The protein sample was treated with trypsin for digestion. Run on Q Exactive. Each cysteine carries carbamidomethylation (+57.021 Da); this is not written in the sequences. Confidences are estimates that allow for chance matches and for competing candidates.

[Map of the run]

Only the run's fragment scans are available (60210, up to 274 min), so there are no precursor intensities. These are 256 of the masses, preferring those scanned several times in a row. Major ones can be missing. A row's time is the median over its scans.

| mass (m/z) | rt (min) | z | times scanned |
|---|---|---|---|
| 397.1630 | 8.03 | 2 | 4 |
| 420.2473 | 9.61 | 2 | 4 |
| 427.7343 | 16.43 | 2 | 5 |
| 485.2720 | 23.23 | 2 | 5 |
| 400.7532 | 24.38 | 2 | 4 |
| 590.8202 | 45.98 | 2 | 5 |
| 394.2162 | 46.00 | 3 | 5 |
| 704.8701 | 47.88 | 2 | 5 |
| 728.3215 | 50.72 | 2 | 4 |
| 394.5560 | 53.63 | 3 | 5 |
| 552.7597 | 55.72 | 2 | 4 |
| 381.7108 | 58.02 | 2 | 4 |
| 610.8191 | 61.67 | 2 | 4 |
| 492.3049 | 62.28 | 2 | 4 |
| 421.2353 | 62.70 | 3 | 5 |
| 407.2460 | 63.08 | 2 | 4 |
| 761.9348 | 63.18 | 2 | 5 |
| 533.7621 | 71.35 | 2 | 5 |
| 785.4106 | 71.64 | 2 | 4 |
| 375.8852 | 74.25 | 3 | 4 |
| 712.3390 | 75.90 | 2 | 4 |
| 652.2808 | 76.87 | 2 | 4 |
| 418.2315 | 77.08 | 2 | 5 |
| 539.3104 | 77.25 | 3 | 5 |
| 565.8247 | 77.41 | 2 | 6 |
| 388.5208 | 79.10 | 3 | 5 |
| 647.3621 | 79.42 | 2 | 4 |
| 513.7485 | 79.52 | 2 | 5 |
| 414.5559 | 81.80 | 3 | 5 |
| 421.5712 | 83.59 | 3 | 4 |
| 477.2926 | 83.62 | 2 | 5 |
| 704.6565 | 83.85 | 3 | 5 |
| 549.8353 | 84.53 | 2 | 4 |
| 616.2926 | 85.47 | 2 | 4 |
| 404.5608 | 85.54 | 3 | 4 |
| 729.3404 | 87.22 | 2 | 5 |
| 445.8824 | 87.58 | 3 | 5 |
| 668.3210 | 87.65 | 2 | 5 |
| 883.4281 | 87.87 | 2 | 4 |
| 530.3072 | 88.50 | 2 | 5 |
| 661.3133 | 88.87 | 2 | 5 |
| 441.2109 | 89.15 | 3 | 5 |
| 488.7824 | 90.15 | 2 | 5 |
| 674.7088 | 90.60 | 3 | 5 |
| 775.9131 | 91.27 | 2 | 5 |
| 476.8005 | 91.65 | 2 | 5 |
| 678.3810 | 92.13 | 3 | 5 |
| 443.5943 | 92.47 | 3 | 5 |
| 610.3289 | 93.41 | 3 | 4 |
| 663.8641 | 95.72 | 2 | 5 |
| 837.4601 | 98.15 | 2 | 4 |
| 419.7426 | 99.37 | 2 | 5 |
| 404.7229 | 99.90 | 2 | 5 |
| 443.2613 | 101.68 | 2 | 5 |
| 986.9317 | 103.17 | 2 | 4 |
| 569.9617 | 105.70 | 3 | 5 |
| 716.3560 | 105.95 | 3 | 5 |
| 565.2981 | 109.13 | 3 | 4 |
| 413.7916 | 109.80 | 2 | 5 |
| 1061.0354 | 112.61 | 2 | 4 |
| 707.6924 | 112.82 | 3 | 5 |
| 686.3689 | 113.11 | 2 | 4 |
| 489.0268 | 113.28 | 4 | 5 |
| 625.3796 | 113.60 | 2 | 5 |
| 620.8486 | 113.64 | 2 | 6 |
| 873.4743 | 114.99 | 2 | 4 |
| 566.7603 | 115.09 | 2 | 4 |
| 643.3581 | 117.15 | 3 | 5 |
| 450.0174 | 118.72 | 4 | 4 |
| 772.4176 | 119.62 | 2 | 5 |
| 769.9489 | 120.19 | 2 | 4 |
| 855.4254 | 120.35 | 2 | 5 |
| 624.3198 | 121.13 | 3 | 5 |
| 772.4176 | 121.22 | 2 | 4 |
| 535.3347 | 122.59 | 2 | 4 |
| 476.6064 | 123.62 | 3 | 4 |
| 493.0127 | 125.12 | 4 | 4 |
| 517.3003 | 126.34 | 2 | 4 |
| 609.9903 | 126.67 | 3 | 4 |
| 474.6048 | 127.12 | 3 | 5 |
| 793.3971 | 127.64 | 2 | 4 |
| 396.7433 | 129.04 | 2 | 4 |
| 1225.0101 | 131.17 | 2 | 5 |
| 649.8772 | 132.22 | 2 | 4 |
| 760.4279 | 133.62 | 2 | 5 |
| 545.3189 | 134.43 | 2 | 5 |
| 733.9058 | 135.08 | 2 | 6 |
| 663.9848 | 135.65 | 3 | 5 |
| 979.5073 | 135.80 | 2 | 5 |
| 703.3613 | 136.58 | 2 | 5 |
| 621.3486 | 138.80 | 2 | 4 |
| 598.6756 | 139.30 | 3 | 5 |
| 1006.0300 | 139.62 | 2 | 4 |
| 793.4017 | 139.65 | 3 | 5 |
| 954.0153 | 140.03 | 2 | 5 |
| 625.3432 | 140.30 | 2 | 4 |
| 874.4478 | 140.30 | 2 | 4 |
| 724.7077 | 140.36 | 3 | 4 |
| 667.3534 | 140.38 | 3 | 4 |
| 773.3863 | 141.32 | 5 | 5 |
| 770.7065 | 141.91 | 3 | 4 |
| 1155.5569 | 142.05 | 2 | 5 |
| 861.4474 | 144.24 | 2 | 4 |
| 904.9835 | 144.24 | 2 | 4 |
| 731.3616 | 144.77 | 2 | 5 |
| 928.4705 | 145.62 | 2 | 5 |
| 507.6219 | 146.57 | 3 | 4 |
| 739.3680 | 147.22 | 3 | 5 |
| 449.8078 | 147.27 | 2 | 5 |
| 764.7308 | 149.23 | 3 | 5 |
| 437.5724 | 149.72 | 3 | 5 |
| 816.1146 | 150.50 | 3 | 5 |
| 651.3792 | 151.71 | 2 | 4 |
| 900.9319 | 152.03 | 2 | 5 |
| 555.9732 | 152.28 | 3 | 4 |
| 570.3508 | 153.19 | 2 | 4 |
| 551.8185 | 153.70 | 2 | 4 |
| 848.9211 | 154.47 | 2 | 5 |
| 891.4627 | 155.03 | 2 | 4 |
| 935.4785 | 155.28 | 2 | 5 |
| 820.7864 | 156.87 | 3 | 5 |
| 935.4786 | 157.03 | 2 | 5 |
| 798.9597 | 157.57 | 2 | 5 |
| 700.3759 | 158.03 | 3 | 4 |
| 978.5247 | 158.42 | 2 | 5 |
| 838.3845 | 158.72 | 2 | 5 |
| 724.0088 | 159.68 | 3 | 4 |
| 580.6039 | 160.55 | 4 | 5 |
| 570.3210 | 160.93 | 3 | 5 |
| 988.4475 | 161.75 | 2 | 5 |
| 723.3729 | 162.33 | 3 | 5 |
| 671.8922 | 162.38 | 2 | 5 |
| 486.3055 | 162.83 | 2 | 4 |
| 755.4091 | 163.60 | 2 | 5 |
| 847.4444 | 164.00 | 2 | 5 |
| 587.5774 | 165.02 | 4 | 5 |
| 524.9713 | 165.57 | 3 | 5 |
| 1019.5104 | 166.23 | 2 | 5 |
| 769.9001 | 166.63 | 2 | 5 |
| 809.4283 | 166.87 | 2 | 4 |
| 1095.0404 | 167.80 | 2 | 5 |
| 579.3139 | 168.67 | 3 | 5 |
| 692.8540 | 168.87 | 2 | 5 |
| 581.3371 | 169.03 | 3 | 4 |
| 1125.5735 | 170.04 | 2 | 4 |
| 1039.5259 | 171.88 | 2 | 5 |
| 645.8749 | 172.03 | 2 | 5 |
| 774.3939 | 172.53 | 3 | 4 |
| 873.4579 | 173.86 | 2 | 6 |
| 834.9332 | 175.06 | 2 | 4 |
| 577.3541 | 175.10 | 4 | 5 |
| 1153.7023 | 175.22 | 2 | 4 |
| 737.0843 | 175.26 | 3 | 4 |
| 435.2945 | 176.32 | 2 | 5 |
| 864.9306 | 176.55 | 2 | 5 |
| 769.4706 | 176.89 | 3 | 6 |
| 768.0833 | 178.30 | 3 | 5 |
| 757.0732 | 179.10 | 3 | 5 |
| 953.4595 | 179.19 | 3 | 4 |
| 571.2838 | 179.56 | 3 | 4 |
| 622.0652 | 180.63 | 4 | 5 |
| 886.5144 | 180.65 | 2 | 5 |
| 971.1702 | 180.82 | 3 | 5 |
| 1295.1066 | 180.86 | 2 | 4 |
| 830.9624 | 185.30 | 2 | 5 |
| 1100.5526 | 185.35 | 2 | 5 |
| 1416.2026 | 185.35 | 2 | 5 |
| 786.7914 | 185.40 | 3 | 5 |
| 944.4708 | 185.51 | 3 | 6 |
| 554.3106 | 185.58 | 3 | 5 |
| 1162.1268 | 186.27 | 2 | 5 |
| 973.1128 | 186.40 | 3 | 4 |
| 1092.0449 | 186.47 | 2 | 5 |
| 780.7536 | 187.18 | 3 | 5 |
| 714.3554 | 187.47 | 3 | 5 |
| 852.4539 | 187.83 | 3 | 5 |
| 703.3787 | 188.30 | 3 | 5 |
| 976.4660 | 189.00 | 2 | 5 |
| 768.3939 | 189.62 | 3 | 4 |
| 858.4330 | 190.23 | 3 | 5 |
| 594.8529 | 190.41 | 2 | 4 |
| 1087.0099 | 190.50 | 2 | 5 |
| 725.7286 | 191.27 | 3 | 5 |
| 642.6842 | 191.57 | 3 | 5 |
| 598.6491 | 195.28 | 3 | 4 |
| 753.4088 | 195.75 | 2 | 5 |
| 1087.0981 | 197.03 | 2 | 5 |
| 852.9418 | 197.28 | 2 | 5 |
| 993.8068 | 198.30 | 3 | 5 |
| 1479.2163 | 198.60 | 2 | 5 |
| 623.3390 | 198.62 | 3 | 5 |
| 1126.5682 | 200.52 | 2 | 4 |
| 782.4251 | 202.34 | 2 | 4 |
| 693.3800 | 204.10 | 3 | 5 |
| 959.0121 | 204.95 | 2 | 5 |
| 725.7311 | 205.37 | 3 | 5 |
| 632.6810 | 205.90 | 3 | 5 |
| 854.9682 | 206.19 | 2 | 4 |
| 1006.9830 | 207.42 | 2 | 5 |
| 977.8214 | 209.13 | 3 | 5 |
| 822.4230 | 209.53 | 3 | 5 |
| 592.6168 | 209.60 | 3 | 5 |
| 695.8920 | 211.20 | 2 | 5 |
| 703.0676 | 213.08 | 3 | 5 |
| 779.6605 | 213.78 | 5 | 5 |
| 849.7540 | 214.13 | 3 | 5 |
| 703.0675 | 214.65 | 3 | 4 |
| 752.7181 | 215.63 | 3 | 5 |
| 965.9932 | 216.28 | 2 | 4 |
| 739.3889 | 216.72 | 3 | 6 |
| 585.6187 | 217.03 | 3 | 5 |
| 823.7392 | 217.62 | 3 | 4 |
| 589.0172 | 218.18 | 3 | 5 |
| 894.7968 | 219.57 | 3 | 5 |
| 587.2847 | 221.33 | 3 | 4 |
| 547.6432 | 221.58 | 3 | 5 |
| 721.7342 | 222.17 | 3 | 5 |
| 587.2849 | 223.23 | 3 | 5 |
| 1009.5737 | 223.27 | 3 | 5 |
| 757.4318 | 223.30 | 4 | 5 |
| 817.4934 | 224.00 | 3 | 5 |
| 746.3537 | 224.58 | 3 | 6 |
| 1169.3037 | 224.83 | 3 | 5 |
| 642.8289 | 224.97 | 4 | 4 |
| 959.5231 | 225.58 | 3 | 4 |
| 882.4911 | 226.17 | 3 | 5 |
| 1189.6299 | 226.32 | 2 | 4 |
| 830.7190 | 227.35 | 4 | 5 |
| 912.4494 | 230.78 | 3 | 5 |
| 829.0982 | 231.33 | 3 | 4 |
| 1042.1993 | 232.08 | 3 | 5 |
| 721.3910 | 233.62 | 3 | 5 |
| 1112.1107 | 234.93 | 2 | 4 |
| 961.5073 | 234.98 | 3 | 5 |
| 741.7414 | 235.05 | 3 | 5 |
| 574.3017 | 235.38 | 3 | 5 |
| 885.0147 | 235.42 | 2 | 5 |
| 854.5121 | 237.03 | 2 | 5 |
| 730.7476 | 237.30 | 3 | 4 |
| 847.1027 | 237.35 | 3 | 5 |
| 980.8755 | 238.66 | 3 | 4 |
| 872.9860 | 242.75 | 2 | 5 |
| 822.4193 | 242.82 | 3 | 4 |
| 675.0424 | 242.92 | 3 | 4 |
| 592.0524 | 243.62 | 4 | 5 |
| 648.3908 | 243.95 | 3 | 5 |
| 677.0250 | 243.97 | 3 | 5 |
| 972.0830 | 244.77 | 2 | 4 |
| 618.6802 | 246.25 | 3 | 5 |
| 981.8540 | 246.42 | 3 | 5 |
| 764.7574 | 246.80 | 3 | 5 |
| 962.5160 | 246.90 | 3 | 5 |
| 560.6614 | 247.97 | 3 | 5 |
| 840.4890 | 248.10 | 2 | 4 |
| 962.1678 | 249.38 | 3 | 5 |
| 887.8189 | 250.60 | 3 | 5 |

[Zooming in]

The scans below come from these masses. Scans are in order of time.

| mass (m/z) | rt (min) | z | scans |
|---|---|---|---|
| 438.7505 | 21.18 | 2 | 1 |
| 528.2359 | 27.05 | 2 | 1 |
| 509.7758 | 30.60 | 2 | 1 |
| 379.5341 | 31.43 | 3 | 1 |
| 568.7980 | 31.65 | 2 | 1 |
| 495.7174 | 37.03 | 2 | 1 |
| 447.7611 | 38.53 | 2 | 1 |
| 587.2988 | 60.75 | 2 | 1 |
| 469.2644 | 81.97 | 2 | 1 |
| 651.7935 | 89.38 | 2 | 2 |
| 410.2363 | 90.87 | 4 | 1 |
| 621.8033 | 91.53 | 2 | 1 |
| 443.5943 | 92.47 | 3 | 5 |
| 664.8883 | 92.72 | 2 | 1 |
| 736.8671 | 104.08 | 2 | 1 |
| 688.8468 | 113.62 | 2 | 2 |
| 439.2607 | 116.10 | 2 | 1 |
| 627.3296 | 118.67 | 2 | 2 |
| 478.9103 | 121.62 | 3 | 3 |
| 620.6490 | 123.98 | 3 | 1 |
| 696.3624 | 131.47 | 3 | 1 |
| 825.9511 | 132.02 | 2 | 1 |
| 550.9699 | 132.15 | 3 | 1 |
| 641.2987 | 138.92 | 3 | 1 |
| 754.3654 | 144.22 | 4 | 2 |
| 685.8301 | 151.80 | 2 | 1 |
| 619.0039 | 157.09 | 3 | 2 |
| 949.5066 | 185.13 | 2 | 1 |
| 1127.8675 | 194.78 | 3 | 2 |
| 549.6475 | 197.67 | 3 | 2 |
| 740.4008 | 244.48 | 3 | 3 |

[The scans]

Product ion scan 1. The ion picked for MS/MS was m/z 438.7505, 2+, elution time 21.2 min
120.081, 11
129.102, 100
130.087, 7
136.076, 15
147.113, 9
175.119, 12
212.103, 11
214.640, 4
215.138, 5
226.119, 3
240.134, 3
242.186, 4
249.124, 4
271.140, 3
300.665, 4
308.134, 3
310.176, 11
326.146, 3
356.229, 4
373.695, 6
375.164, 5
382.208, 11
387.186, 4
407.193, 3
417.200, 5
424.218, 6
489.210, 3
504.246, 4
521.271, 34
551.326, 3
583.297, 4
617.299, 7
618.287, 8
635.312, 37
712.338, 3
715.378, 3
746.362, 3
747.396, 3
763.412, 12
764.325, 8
Proposed peptides: {"IKNPNYK": 0.85, "LKNPNYK": 0.15}
What each peak is (first sequence): y1 = 147.113, y2 = 310.176, y3 = 424.218, y4 = 521.271, y5 = 635.312, y6 = 763.412, y6^2 = 382.208, b2 = 242.186, b3 = 356.229, y1-H2O = 129.102, y1-NH3 = 130.087, y3-NH3 = 407.193, y4-NH3 = 504.246, y5-NH3 = 618.287, y6-NH3^2 = 373.695, internal NP = 212.103, internal NPN = 326.146, internal PNY = 375.164, internal NPNY = 489.210, imm Y = 136.076

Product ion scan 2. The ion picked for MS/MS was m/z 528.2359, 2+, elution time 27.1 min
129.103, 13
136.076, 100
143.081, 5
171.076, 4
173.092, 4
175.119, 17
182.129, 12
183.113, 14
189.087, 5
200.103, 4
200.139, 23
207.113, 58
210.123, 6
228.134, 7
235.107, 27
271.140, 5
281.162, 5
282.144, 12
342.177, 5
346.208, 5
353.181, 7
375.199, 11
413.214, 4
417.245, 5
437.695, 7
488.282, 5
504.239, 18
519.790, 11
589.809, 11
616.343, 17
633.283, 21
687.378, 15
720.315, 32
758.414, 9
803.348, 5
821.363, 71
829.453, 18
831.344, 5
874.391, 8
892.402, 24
Proposed peptides: {"YATSEEAER": 0.99}
What each peak is: y1 = 175.119, y3 = 375.199, y4 = 504.239, y5 = 633.283, y6 = 720.315, y7 = 821.363, y8 = 892.402, b2 = 235.107, y7-H2O = 803.348, y8-H2O = 874.391, y8-H2O^2 = 437.695, a2 = 207.113, internal TS-H2O = 171.076, internal AT = 173.092, internal TS = 189.087, imm Y = 136.076

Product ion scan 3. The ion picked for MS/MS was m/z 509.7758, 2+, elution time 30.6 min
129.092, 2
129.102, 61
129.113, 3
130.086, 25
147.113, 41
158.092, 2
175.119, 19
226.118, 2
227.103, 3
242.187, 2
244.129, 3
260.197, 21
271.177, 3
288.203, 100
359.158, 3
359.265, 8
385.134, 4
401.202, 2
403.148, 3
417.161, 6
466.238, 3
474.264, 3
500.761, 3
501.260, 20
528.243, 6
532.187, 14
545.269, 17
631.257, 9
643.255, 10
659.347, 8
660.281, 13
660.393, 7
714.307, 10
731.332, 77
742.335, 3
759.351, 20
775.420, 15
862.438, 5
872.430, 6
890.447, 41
Proposed peptides: {"KDDTAEVLK": 0.99}
What each peak is: y1 = 147.113, y2 = 260.197, y3 = 359.265, y6 = 660.393, y7 = 775.420, y8 = 890.447, b2 = 244.129, b3 = 359.158, b6 = 660.281, b7 = 759.351, b8 = 872.430, y1-H2O = 129.102, y1-NH3 = 130.086, y2-H2O = 242.187, b2-H2O = 226.118, b2-NH3 = 227.103, b6-NH3 = 643.255, precursor-NH3^2 = 501.260, internal TAEV = 401.202, internal DDTA = 403.148, internal DTAE = 417.161

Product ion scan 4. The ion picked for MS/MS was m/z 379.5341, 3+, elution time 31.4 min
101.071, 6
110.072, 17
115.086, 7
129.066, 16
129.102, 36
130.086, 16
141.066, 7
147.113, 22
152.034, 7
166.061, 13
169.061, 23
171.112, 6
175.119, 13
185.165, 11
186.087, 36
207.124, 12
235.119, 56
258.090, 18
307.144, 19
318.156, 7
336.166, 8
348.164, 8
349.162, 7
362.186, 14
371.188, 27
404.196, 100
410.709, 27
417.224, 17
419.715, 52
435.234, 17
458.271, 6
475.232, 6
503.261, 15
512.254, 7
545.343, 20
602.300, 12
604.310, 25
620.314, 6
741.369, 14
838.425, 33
Proposed peptides: {"IGQPHTVPCK": 0.99}
What each peak is: y1 = 147.113, y2 = 307.144, y3 = 404.196, y4 = 503.261, y5 = 604.310, y6 = 741.369, y6^2 = 371.188, y7 = 838.425, y7^2 = 419.715, y9^2 = 512.254, b2 = 171.112, y1-H2O = 129.102, y1-NH3 = 130.086, y6-H2O^2 = 362.186, y7-H2O^2 = 410.709, y8-NH3^2 = 475.232, internal GQ = 186.087, internal PH-CO = 207.124, internal PH = 235.119, internal PC = 258.090, internal PHT-H2O = 318.156, internal PHT = 336.166, internal PHTV = 435.234, imm Q = 101.071, imm H = 110.072

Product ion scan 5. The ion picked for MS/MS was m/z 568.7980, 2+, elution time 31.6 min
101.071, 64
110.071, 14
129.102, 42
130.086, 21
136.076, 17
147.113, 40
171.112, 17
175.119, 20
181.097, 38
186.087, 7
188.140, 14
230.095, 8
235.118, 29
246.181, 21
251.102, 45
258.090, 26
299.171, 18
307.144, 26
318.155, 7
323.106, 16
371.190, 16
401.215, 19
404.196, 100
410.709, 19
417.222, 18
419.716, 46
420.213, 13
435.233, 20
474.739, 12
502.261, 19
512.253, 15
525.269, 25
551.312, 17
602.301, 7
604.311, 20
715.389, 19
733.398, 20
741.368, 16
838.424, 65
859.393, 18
The same neutral mass as scan 4, at another charge and at about the same time. The peaks in common include that scan's y2, y3, y5, y6, y6^2, y7, y7^2 and y9^2.
Proposed peptides: {"IGQPHTVPCK": 0.99}
What each peak is: y1 = 147.113, y2 = 307.144, y3 = 404.196, y5 = 604.311, y6 = 741.368, y6^2 = 371.190, y7 = 838.424, y7^2 = 419.716, y9^2 = 512.253, b2 = 171.112, b3 = 299.171, b7 = 733.398, y1-H2O = 129.102, y1-NH3 = 130.086, y7-H2O^2 = 410.709, y8-H2O^2 = 474.739, b7-H2O = 715.389, internal GQ = 186.087, internal PC-CO = 230.095, internal PH = 235.118, internal PC = 258.090, internal PHTV = 435.233, imm Q = 101.071, imm H = 110.071

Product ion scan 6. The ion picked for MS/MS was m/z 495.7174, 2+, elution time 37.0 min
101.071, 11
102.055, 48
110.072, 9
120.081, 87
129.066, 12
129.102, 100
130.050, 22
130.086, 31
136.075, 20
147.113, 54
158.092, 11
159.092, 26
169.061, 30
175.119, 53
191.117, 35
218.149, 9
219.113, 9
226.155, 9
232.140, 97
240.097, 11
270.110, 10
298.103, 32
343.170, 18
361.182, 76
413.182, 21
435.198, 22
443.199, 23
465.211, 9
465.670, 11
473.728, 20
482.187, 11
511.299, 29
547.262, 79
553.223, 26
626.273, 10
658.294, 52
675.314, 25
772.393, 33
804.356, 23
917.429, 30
Proposed peptides: {"EGEQWEGR": 0.99}
What each peak is: y1 = 175.119, y2 = 232.140, y3 = 361.182, y4 = 547.262, y5 = 675.314, y6 = 804.356, y1-NH3 = 158.092, y3-H2O = 343.170, y5-NH3 = 658.294, b2-H2O = 169.061, b3-H2O = 298.103, a1 = 102.055, imm Q = 101.071, imm W = 159.092

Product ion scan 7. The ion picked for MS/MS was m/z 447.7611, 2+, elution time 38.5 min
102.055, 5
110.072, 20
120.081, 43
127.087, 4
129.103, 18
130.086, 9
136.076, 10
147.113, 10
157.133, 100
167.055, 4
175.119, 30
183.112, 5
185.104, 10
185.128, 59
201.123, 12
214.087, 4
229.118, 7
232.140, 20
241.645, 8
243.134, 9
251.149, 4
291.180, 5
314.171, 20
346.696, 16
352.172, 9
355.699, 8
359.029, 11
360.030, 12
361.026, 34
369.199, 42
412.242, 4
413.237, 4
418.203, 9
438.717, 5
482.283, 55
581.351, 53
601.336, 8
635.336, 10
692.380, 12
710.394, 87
Proposed peptides: {"ALEVIHGR": 0.99}
What each peak is: y1 = 175.119, y2 = 232.140, y3 = 369.199, y4 = 482.283, y4^2 = 241.645, y5 = 581.351, y5^2 = 291.180, y6 = 710.394, y6^2 = 355.699, y7^2 = 412.242, b2 = 185.128, b3 = 314.171, b4 = 413.237, y3-NH3 = 352.172, y6-H2O = 692.380, y6-H2O^2 = 346.696, a2 = 157.133, internal EV-CO = 201.123, internal EV = 229.118, internal LE = 243.134, internal IH = 251.149, imm E = 102.055, imm H = 110.072

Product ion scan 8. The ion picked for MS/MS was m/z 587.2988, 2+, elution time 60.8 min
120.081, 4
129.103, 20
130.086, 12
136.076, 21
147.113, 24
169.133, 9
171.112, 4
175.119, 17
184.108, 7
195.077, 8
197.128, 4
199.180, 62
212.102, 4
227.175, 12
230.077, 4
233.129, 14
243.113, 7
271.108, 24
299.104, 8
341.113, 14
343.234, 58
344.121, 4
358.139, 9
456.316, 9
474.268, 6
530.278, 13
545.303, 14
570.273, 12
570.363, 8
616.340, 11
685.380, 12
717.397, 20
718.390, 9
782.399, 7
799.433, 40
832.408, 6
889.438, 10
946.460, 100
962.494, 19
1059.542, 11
Proposed peptides: {"NPYNDNLPVK": 0.99}
What each peak is: y1 = 147.113, y3 = 343.234, y4 = 456.316, y5 = 570.363, y6 = 685.380, y7 = 799.433, y8 = 962.494, y9 = 1059.542, y9^2 = 530.278, b2 = 212.102, y1-H2O = 129.103, y1-NH3 = 130.086, y7-NH3 = 782.399, b2-NH3 = 195.077, b3-NH3 = 358.139, a2 = 184.108, internal PV-CO = 169.133, internal PV = 197.128, internal ND = 230.077, internal NDN = 344.121, imm Y = 136.076

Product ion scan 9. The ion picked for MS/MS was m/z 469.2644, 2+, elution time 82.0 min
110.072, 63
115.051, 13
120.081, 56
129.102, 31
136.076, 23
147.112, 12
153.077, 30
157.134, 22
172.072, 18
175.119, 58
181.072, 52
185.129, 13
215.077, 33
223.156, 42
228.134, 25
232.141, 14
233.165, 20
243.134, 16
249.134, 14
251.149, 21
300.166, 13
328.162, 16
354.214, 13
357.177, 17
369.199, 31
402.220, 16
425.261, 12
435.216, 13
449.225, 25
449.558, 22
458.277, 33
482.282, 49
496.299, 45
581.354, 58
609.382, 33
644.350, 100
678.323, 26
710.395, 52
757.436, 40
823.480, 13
Compared with scan 7, the neutral mass is about 43.01 Da heavier. Shared peaks include scan 7's y1, y2, y3, y4, y5 and y6. Shifted by that mass: that scan's b2 to 228.134, b3 to 357.177.
Proposed peptides: {"[Carbamyl]-ALEVIHGR": 0.85}
What each peak is: y1 = 175.119, y2 = 232.141, y3 = 369.199, y4 = 482.282, y5 = 581.354, y6 = 710.395, y7 = 823.480, b1 = 115.051, b2 = 228.134, b3 = 357.177, imm H = 110.072

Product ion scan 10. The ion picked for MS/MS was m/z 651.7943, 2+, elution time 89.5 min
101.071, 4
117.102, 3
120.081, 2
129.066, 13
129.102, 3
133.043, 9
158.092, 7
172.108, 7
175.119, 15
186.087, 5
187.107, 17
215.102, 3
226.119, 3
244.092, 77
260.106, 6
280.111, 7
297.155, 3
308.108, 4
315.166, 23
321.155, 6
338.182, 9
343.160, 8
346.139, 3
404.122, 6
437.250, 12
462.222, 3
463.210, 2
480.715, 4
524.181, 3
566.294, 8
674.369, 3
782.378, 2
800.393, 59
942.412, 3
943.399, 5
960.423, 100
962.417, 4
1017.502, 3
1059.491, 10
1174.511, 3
Proposed peptides: {"AGDVCFSEVYR": 0.99}
What each peak is: y1 = 175.119, y2 = 338.182, y3 = 437.250, y4 = 566.294, y6 = 800.393, y7 = 960.423, y7^2 = 480.715, y8 = 1059.491, y9 = 1174.511, b2 = 129.066, b3 = 244.092, b4 = 343.160, y1-NH3 = 158.092, y2-NH3 = 321.155, y6-H2O = 782.378, y7-H2O = 942.412, y7-NH3 = 943.399, a2 = 101.071, a4 = 315.166, internal DV-CO = 187.107, internal DV = 215.102, internal VC = 260.106, internal CF-CO = 280.111, internal CF = 308.108, internal CFSE = 524.181, imm F = 120.081, imm C(cam) = 133.043

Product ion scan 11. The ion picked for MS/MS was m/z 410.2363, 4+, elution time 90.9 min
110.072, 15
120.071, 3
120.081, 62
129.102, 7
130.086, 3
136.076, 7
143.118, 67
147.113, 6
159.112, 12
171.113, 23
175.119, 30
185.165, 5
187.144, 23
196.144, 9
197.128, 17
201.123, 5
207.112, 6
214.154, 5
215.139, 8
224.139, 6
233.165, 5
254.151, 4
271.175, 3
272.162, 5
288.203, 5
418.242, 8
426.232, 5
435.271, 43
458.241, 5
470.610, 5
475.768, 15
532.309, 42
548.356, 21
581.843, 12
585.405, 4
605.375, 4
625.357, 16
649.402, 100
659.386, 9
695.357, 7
Proposed peptides: no peptide assigned

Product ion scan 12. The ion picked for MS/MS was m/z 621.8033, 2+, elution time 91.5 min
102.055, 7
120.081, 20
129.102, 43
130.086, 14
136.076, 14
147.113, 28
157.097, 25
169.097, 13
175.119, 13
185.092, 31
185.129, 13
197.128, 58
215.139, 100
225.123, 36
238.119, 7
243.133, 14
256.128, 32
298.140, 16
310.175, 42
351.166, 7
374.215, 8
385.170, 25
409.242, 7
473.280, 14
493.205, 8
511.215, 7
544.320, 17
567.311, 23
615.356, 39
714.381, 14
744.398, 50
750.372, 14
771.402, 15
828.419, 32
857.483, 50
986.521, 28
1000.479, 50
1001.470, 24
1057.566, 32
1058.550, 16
Proposed peptides: {"ELGDGGFGTVYK": 0.50, "EIGDGGFGTVYK": 0.50}
What each peak is (first sequence): y1 = 147.113, y2 = 310.175, y3 = 409.242, y5 = 567.311, y6 = 714.381, y7 = 771.402, y8 = 828.419, y10 = 1000.479, b2 = 243.133, y1-H2O = 129.102, y1-NH3 = 130.086, b2-H2O = 225.123, b6-H2O = 511.215, a1 = 102.055, a2 = 215.139, imm F = 120.081, imm Y = 136.076

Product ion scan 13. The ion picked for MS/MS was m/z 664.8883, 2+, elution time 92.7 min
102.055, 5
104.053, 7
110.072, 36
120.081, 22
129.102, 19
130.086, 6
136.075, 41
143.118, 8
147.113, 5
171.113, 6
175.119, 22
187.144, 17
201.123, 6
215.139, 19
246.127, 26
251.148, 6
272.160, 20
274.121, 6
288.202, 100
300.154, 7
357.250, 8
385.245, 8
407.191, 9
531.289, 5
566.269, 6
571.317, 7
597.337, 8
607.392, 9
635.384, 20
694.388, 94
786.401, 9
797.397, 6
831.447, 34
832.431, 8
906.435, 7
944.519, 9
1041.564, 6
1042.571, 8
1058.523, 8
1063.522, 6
Proposed peptides: {"TIGIIHPPPDIR": 0.99}
What each peak is: y1 = 175.119, y2 = 288.202, y5 = 597.337, y6 = 694.388, y7 = 831.447, b2 = 215.139, b3 = 272.160, b4 = 385.245, b6 = 635.384, b10 = 1041.564, a2 = 187.144, a4 = 357.250, a6 = 607.392, internal IG-CO = 143.118, internal IG = 171.113, internal IH = 251.148, internal PPPD = 407.191, imm H = 110.072, b10 isotope = 1042.571

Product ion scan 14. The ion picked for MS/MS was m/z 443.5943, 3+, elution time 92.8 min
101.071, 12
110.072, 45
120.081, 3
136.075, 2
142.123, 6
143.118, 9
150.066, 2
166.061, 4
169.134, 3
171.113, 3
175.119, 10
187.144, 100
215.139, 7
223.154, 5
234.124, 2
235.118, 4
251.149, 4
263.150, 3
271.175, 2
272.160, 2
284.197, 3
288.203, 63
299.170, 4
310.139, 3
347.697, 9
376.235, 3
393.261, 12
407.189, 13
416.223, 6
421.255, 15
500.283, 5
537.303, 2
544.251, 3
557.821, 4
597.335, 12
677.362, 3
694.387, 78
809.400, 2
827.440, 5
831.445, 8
Same neutral mass as scan 13, in a different charge state and at about the same time. The peaks in common include that scan's b2, b3, y1, y2, y5, y6 and y7.
Proposed peptides: {"TIGIIHPPPDIR": 0.99}
What each peak is: y1 = 175.119, y2 = 288.203, y4 = 500.283, y5 = 597.335, y5^2 = 299.170, y6 = 694.387, y6^2 = 347.697, y7 = 831.445, y7^2 = 416.223, y10^2 = 557.821, b2 = 215.139, b3 = 272.160, y2-NH3 = 271.175, y6-NH3 = 677.362, a2 = 187.144, internal IG-CO = 143.118, internal IG = 171.113, internal IH-CO = 223.154, internal HP = 235.118, internal IH = 251.149, internal IGI = 284.197, internal PPD = 310.139, internal PPPD = 407.189, internal GIIH = 421.255, imm H = 110.072

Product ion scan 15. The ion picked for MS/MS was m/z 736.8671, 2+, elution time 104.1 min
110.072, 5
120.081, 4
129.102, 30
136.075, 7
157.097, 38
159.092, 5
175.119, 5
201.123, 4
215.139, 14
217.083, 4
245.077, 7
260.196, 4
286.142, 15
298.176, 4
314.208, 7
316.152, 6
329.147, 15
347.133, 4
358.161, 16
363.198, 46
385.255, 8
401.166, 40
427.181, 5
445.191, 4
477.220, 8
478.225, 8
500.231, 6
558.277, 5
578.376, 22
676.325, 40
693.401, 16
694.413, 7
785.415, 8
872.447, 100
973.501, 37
Proposed peptides: {"[Carbamyl]-IEDVTPVPTDSTR": 0.90}
What each peak is: y1 = 175.119, y3 = 363.198, y4 = 478.225, y6 = 676.325, y8 = 872.447, y9 = 973.501, b1 = 157.097, b2 = 286.142, b3 = 401.166, b4 = 500.231, a1 = 129.102, internal VT = 201.123, internal TD = 217.083, internal ED = 245.077, internal VTP = 298.176, internal DVT = 316.152, internal EDVT = 445.191

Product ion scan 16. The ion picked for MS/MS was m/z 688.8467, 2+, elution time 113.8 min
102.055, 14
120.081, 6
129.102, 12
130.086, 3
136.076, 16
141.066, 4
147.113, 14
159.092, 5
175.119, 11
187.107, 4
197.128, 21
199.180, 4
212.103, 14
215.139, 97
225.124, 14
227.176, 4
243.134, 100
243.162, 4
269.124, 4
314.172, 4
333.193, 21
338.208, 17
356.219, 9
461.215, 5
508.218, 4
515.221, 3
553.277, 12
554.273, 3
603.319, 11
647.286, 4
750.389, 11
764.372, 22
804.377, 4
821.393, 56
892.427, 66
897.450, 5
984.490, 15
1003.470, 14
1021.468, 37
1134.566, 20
Proposed peptides: {"ELLEAGPNGYWK": 0.99}
What each peak is: y1 = 147.113, y2 = 333.193, y4 = 553.277, y6 = 764.372, y7 = 821.393, y8 = 892.427, y9 = 1021.468, y10 = 1134.566, b2 = 243.134, b3 = 356.219, y1-H2O = 129.102, y1-NH3 = 130.086, y7-NH3 = 804.377, y9-H2O = 1003.470, b2-H2O = 225.124, b3-H2O = 338.208, a1 = 102.055, a2 = 215.139, internal LL-CO = 199.180, internal PN = 212.103, internal LL = 227.176, internal GPN = 269.124, internal LEA = 314.172, imm Y = 136.076, imm W = 159.092

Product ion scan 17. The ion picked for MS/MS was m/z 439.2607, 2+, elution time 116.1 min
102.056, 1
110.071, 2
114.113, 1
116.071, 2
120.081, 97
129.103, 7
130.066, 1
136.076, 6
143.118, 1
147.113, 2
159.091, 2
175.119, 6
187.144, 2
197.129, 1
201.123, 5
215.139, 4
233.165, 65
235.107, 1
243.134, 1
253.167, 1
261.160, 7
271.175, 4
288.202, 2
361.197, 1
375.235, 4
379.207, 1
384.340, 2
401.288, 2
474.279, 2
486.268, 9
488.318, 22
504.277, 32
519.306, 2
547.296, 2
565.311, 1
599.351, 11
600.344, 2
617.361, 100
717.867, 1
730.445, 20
Proposed peptides: {"FLEIISR": 0.85, "FLLEVTR": 0.05}
What each peak is (first sequence): y1 = 175.119, y3 = 375.235, y4 = 488.318, y5 = 617.361, y6 = 730.445, b2 = 261.160, y5-H2O = 599.351, a2 = 233.165, internal IS = 201.123, internal LE-CO = 215.139, internal LE = 243.134, imm E = 102.056, imm F = 120.081

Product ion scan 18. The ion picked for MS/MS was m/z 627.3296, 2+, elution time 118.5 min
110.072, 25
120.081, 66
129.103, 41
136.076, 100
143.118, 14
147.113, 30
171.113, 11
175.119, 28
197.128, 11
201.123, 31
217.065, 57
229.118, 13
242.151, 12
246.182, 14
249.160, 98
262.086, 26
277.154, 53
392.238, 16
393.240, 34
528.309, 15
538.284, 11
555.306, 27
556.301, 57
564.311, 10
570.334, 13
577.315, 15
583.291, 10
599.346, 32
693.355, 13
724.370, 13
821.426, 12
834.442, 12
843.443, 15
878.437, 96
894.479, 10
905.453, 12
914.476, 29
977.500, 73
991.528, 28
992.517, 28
Proposed peptides: {"LYVGQELEFR": 0.98}
What each peak is: y1 = 175.119, y4 = 564.311, y5 = 693.355, y6 = 821.426, y7 = 878.437, y8 = 977.500, b2 = 277.154, b8-H2O = 914.476, a2 = 249.160, imm F = 120.081, imm Y = 136.076

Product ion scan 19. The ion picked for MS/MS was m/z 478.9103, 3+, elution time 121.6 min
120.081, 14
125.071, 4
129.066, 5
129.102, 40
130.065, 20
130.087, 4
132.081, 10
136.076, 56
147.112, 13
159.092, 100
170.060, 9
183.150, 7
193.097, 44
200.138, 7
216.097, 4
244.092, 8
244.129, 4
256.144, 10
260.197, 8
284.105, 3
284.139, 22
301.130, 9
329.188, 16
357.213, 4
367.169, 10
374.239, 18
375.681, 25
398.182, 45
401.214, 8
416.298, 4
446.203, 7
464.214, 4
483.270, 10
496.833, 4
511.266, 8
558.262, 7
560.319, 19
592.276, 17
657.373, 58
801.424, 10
Proposed peptides: {"GYKDQWPWNIK": 0.99}
What each peak is: y1 = 147.112, y2 = 260.197, y3 = 374.239, y4 = 560.319, y5 = 657.373, y5^2 = 329.188, b4 = 464.214, b5 = 592.276, y1-H2O = 129.102, y1-NH3 = 130.087, y3-NH3 = 357.213, b4-H2O = 446.203, a2 = 193.097, internal DQ-CO = 216.097, internal DQ = 244.092, internal KD = 244.129, internal WP-CO = 256.144, internal WP = 284.139, internal WN = 301.130, internal PWN = 398.182, internal PWNI = 511.266, imm Y = 136.076, imm W = 159.092

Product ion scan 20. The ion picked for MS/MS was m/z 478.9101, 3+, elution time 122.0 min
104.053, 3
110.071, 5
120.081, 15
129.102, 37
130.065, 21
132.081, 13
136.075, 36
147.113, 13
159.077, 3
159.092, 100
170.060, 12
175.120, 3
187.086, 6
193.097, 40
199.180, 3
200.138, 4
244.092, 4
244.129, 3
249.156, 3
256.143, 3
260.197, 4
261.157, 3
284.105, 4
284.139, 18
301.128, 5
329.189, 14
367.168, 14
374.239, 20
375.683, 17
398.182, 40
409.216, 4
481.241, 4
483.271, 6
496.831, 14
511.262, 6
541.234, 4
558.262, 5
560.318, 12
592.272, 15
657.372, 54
The same precursor as scan 19 and at about the same time. Shared peaks include scan 19's b5, y1, y2, y3, y4, y5 and y5^2.
Proposed peptides: {"GYKDQWPWNIK": 0.99}
What each peak is: y1 = 147.113, y2 = 260.197, y3 = 374.239, y4 = 560.318, y5 = 657.372, y5^2 = 329.189, b5 = 592.272, y1-H2O = 129.102, a2 = 193.097, internal DQ = 244.092, internal KD = 244.129, internal WP-CO = 256.143, internal WP = 284.139, internal WN = 301.128, internal PWN = 398.182, internal PWNI = 511.262, internal KDQW = 558.262, imm Y = 136.075, imm W = 159.092

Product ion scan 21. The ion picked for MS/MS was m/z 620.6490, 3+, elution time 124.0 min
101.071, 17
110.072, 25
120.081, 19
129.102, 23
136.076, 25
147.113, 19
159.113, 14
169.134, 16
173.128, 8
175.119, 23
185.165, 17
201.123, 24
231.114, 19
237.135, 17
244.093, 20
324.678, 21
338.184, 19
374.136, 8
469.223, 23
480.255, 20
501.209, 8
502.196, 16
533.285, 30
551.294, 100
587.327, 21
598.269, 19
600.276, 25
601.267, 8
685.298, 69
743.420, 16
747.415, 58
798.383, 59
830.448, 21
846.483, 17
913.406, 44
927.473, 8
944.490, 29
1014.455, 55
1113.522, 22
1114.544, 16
Proposed peptides: {"VHTAAAPVVTDLGE[Methyl]M[Oxidation]YR": 0.85}
What each peak is: y1 = 175.119, y5 = 685.298, y6 = 798.383, y7 = 913.406, y8 = 1014.455, y9 = 1113.522, b2 = 237.135, b3 = 338.184, b5 = 480.255, b6 = 551.294, b7^2 = 324.678, b8 = 747.415, b9 = 846.483, b6-H2O = 533.285, internal VT-CO = 173.128, internal VT = 201.123, imm H = 110.072, imm Y = 136.076

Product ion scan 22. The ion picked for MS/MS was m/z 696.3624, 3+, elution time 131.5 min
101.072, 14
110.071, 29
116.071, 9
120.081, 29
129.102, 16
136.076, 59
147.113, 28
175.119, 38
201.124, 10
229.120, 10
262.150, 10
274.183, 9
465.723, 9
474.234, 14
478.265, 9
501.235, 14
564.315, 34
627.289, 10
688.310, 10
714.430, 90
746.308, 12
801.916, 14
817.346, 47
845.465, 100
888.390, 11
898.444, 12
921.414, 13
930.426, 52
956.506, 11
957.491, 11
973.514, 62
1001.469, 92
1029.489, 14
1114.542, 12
Proposed peptides: {"YSTHGEAALAIQMGNGLVVR": 0.90}
What each peak is: y1 = 175.119, y2 = 274.183, y7 = 714.430, y8 = 845.465, y9 = 973.514, b7 = 746.308, b8 = 817.346, b9 = 930.426, b9^2 = 465.723, b10 = 1001.469, b10^2 = 501.235, b11 = 1114.542, y9-NH3 = 956.506, b18-H2O^2 = 898.444, imm Q = 101.072, imm H = 110.071, imm Y = 136.076

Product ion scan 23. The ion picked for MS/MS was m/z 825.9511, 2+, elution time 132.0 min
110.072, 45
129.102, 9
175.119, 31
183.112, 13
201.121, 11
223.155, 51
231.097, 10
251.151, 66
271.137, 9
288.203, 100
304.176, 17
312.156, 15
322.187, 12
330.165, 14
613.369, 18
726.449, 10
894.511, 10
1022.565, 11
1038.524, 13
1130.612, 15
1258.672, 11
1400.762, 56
Proposed peptides: {"HLAAQFQEIPLDLR": 0.99}
What each peak is: y1 = 175.119, y2 = 288.203, y5 = 613.369, y6 = 726.449, y9 = 1130.612, y10 = 1258.672, y12 = 1400.762, b2 = 251.151, b3 = 322.187, b9 = 1038.524, b3-H2O = 304.176, a2 = 223.155, internal AAQ = 271.137, imm H = 110.072

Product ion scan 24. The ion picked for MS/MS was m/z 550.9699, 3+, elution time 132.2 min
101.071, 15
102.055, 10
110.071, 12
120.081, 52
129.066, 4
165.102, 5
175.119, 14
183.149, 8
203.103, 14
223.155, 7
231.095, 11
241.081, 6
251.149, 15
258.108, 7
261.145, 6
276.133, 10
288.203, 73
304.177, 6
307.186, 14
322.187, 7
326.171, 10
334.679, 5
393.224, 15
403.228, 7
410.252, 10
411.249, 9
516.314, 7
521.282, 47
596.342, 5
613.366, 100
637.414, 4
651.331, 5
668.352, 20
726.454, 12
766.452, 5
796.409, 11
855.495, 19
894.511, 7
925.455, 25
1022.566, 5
Same neutral mass as scan 23, at another charge and at about the same time. Shared peaks include that scan's b2, b3, y1, y2, y5 and y6.
Proposed peptides: {"HLAAQFQEIPLDLR": 0.99}
What each peak is: y1 = 175.119, y2 = 288.203, y3 = 403.228, y4 = 516.314, y5 = 613.366, y5^2 = 307.186, y6 = 726.454, y7 = 855.495, b2 = 251.149, b3 = 322.187, b4 = 393.224, b5 = 521.282, b5^2 = 261.145, b6 = 668.352, b6^2 = 334.679, b7 = 796.409, b8 = 925.455, y5-NH3 = 596.342, b3-H2O = 304.177, b6-NH3 = 651.331, a2 = 223.155, internal QE = 258.108, internal QF = 276.133, internal PLD = 326.171, imm Q = 101.071, imm E = 102.055, imm H = 110.071, imm F = 120.081

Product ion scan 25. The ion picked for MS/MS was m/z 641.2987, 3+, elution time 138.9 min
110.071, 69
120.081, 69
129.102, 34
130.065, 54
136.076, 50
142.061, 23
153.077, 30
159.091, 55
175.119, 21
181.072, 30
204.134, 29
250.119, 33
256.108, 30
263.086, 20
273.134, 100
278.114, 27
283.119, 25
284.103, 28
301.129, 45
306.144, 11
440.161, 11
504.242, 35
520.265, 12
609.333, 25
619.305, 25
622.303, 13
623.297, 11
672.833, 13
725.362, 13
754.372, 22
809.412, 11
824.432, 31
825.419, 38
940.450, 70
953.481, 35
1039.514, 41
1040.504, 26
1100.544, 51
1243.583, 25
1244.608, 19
Proposed peptides: {"NWNYTGVVEAFHNGEGK": 0.90}
What each peak is: y2 = 204.134, y5 = 504.242, y12 = 1243.583, y12^2 = 622.303, y13^2 = 672.833, y14^2 = 754.372, b2 = 301.129, y1-H2O = 129.102, y6-H2O = 623.297, b2-H2O = 283.119, b2-NH3 = 284.103, a2 = 273.134, internal NY-CO = 250.119, internal NY = 278.114, imm H = 110.071, imm F = 120.081, imm Y = 136.076, imm W = 159.091

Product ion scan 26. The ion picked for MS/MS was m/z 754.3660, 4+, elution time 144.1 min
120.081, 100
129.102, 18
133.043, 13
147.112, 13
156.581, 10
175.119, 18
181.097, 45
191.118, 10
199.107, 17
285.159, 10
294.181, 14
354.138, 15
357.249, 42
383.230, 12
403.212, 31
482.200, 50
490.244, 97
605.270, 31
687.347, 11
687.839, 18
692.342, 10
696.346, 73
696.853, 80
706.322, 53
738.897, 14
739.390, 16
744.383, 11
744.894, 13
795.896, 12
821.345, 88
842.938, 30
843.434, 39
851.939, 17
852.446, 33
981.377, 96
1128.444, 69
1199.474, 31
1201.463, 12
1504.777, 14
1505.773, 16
Proposed peptides: {"TDHQPIKESALGNIPTIAFCDTDSPMR": 0.99}
What each peak is: y1 = 175.119, y3 = 403.212, y4 = 490.244, y5 = 605.270, y6 = 706.322, y7 = 821.345, y8 = 981.377, y9 = 1128.444, y10 = 1199.474, b3 = 354.138, b4 = 482.200, b6 = 692.342, b13^2 = 696.346, b14 = 1504.777, b16^2 = 851.939, b13-H2O^2 = 687.347, b13-NH3^2 = 687.839, b14-NH3^2 = 744.383, b16-H2O^2 = 842.938, b16-NH3^2 = 843.434, internal PT-H2O = 181.097, internal PT = 199.107, internal PTIA = 383.230, imm F = 120.081, imm C(cam) = 133.043, b13^2 isotope = 696.853, b16^2 isotope = 852.446, b14 isotope = 1505.773

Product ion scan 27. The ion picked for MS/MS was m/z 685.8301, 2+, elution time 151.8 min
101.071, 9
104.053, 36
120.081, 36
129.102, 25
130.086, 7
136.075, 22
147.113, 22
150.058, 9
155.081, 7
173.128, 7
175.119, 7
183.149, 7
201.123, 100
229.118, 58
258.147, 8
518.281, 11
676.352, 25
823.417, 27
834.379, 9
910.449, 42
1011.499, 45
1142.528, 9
Proposed peptides: {"DLMTSFSALEEK": 0.99}
What each peak is: y1 = 147.113, y4 = 518.281, y6 = 676.352, y7 = 823.417, y8 = 910.449, y9 = 1011.499, y10 = 1142.528, b2 = 229.118, y1-H2O = 129.102, y1-NH3 = 130.086, y2-H2O = 258.147, a2 = 201.123, imm M = 104.053, imm F = 120.081

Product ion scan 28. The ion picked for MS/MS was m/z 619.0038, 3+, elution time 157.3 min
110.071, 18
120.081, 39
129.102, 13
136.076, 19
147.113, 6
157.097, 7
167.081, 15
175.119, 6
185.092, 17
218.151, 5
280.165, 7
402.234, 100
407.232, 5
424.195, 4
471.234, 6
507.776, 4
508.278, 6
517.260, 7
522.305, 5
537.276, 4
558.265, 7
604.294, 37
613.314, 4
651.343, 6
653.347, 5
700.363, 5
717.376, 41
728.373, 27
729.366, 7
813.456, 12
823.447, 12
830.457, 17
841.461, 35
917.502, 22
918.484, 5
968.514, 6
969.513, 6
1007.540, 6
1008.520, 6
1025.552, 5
Proposed peptides: {"FSVHSLGLPSLLSDPSAK": 0.99}
What each peak is: y1 = 147.113, y2 = 218.151, y4 = 402.234, y5 = 517.260, y6 = 604.294, y7 = 717.376, y8 = 830.457, y9 = 917.502, y10^2 = 507.776, b4 = 471.234, b5 = 558.265, b7 = 728.373, b8 = 841.461, b10 = 1025.552, y1-H2O = 129.102, b6-H2O = 653.347, b8-H2O = 823.447, b10-H2O = 1007.540, a8 = 813.456, internal PS-CO = 157.097, internal PS-H2O = 167.081, internal PS = 185.092, imm H = 110.071, imm F = 120.081

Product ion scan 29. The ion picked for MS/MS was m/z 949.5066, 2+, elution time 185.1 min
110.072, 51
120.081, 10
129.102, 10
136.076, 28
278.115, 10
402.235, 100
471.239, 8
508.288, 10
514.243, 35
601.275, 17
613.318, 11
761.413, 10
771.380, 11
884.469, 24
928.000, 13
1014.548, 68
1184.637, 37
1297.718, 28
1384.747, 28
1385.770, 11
Proposed peptides: {"[Carbamyl]-FSVHSLGLPSLLSDPSAK": 0.35}
What each peak is: y4 = 402.235, y10 = 1014.548, y12 = 1184.637, y13 = 1297.718, y14 = 1384.747, y15^2 = 761.413, b2 = 278.115, b4 = 514.243, b5 = 601.275, b7 = 771.380, b8 = 884.469, y1-H2O = 129.102, internal PSLLSD = 613.318, imm H = 110.072, imm F = 120.081

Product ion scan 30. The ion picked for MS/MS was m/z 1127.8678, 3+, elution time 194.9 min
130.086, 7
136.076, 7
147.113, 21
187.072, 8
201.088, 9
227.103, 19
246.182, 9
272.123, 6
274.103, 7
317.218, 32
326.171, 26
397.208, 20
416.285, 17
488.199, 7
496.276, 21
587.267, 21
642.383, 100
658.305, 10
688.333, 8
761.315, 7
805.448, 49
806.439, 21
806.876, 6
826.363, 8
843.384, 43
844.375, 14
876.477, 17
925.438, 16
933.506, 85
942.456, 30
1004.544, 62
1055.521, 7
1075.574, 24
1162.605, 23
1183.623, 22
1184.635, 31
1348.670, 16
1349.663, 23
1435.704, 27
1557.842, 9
Proposed peptides: {"AEATDVANAVLDGTDCVMLSGESAAGAYPEVAVK": 0.99}
What each peak is: y1 = 147.113, y2 = 246.182, y3 = 317.218, y4 = 416.285, y6 = 642.383, y7 = 805.448, y8 = 876.477, y9 = 933.506, y10 = 1004.544, y11 = 1075.574, y12 = 1162.605, y14 = 1348.670, y15 = 1435.704, b2 = 201.088, b3 = 272.123, b5 = 488.199, b6 = 587.267, b7 = 658.305, b9 = 843.384, b10 = 942.456, b11 = 1055.521, y1-NH3 = 130.086, b9-NH3 = 826.363, b10-NH3 = 925.438, internal GE = 187.072, internal PE = 227.103, internal DGT = 274.103, internal PEV = 326.171, internal PEVA = 397.208, internal PEVAV = 496.276, imm Y = 136.076, y14 isotope = 1349.663

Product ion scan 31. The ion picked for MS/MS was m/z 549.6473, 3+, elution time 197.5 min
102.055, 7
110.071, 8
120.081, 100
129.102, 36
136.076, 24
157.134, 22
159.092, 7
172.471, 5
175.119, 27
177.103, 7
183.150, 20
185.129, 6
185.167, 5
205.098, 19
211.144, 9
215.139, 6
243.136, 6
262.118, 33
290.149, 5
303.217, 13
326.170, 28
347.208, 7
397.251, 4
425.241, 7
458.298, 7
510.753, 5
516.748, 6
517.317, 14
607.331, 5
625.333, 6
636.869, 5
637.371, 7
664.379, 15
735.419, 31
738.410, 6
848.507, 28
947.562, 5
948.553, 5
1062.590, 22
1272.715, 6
Proposed peptides: {"FGGLPLDVLAFVDRK": 0.99}
What each peak is: y2 = 303.217, y4 = 517.317, y5 = 664.379, y6 = 735.419, y7 = 848.507, y8 = 947.562, y9 = 1062.590, y11 = 1272.715, y11^2 = 636.869, b2 = 205.098, b3 = 262.118, y1-H2O = 129.102, a2 = 177.103, internal LA-CO = 157.134, internal LP-CO = 183.150, internal LA = 185.129, internal LP = 211.144, internal PLD = 326.170, internal PLDV = 425.241, imm F = 120.081, y11^2 isotope = 637.371

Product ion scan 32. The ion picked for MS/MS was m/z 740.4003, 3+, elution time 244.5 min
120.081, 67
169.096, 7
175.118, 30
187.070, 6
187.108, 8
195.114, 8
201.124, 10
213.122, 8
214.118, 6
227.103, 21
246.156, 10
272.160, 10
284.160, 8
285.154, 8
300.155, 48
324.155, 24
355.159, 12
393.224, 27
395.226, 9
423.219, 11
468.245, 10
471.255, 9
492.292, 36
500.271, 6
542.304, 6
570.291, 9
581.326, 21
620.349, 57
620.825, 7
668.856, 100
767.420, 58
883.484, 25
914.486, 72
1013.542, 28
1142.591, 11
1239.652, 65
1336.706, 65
Proposed peptides: no confident match

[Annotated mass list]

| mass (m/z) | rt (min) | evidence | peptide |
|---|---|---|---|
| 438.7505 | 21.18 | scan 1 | IKNPNYK |
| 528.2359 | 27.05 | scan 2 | YATSEEAER |
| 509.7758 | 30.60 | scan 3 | KDDTAEVLK |
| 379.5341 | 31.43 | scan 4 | IGQPHTVPCK |
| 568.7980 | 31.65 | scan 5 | IGQPHTVPCK |
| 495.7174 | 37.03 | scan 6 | EGEQWEGR |
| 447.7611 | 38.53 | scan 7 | ALEVIHGR |
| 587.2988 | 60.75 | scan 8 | NPYNDNLPVK |
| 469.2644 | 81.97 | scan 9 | [Carbamyl]-ALEVIHGR |
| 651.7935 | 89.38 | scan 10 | AGDVCFSEVYR |
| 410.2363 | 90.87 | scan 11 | unknown |
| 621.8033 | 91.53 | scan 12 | ELGDGGFGTVYK (I or L uncertain) |
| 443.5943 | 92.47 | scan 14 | TIGIIHPPPDIR |
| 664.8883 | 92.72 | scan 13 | TIGIIHPPPDIR |
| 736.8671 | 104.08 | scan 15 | [Carbamyl]-IEDVTPVPTDSTR |
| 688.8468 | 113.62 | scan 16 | ELLEAGPNGYWK |
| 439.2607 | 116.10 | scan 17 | FLEIISR |
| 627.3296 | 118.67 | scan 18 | LYVGQELEFR |
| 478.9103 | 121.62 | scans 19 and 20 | GYKDQWPWNIK |
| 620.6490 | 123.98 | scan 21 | VHTAAAPVVTDLGE[Methyl]M[Oxidation]YR |
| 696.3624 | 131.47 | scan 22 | YSTHGEAALAIQMGNGLVVR |
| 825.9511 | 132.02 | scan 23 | HLAAQFQEIPLDLR |
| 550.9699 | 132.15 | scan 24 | HLAAQFQEIPLDLR |
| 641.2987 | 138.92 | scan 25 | NWNYTGVVEAFHNGEGK |
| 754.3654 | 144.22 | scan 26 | TDHQPIKESALGNIPTIAFCDTDSPMR |
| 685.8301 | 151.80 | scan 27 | DLMTSFSALEEK |
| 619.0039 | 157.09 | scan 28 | FSVHSLGLPSLLSDPSAK |
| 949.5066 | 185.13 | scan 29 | [Carbamyl]-FSVHSLGLPSLLSDPSAK (only a guess) |
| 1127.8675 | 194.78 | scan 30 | AEATDVANAVLDGTDCVMLSGESAAGAYPEVAVK |
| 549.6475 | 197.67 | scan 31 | FGGLPLDVLAFVDRK |
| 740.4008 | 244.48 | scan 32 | unknown |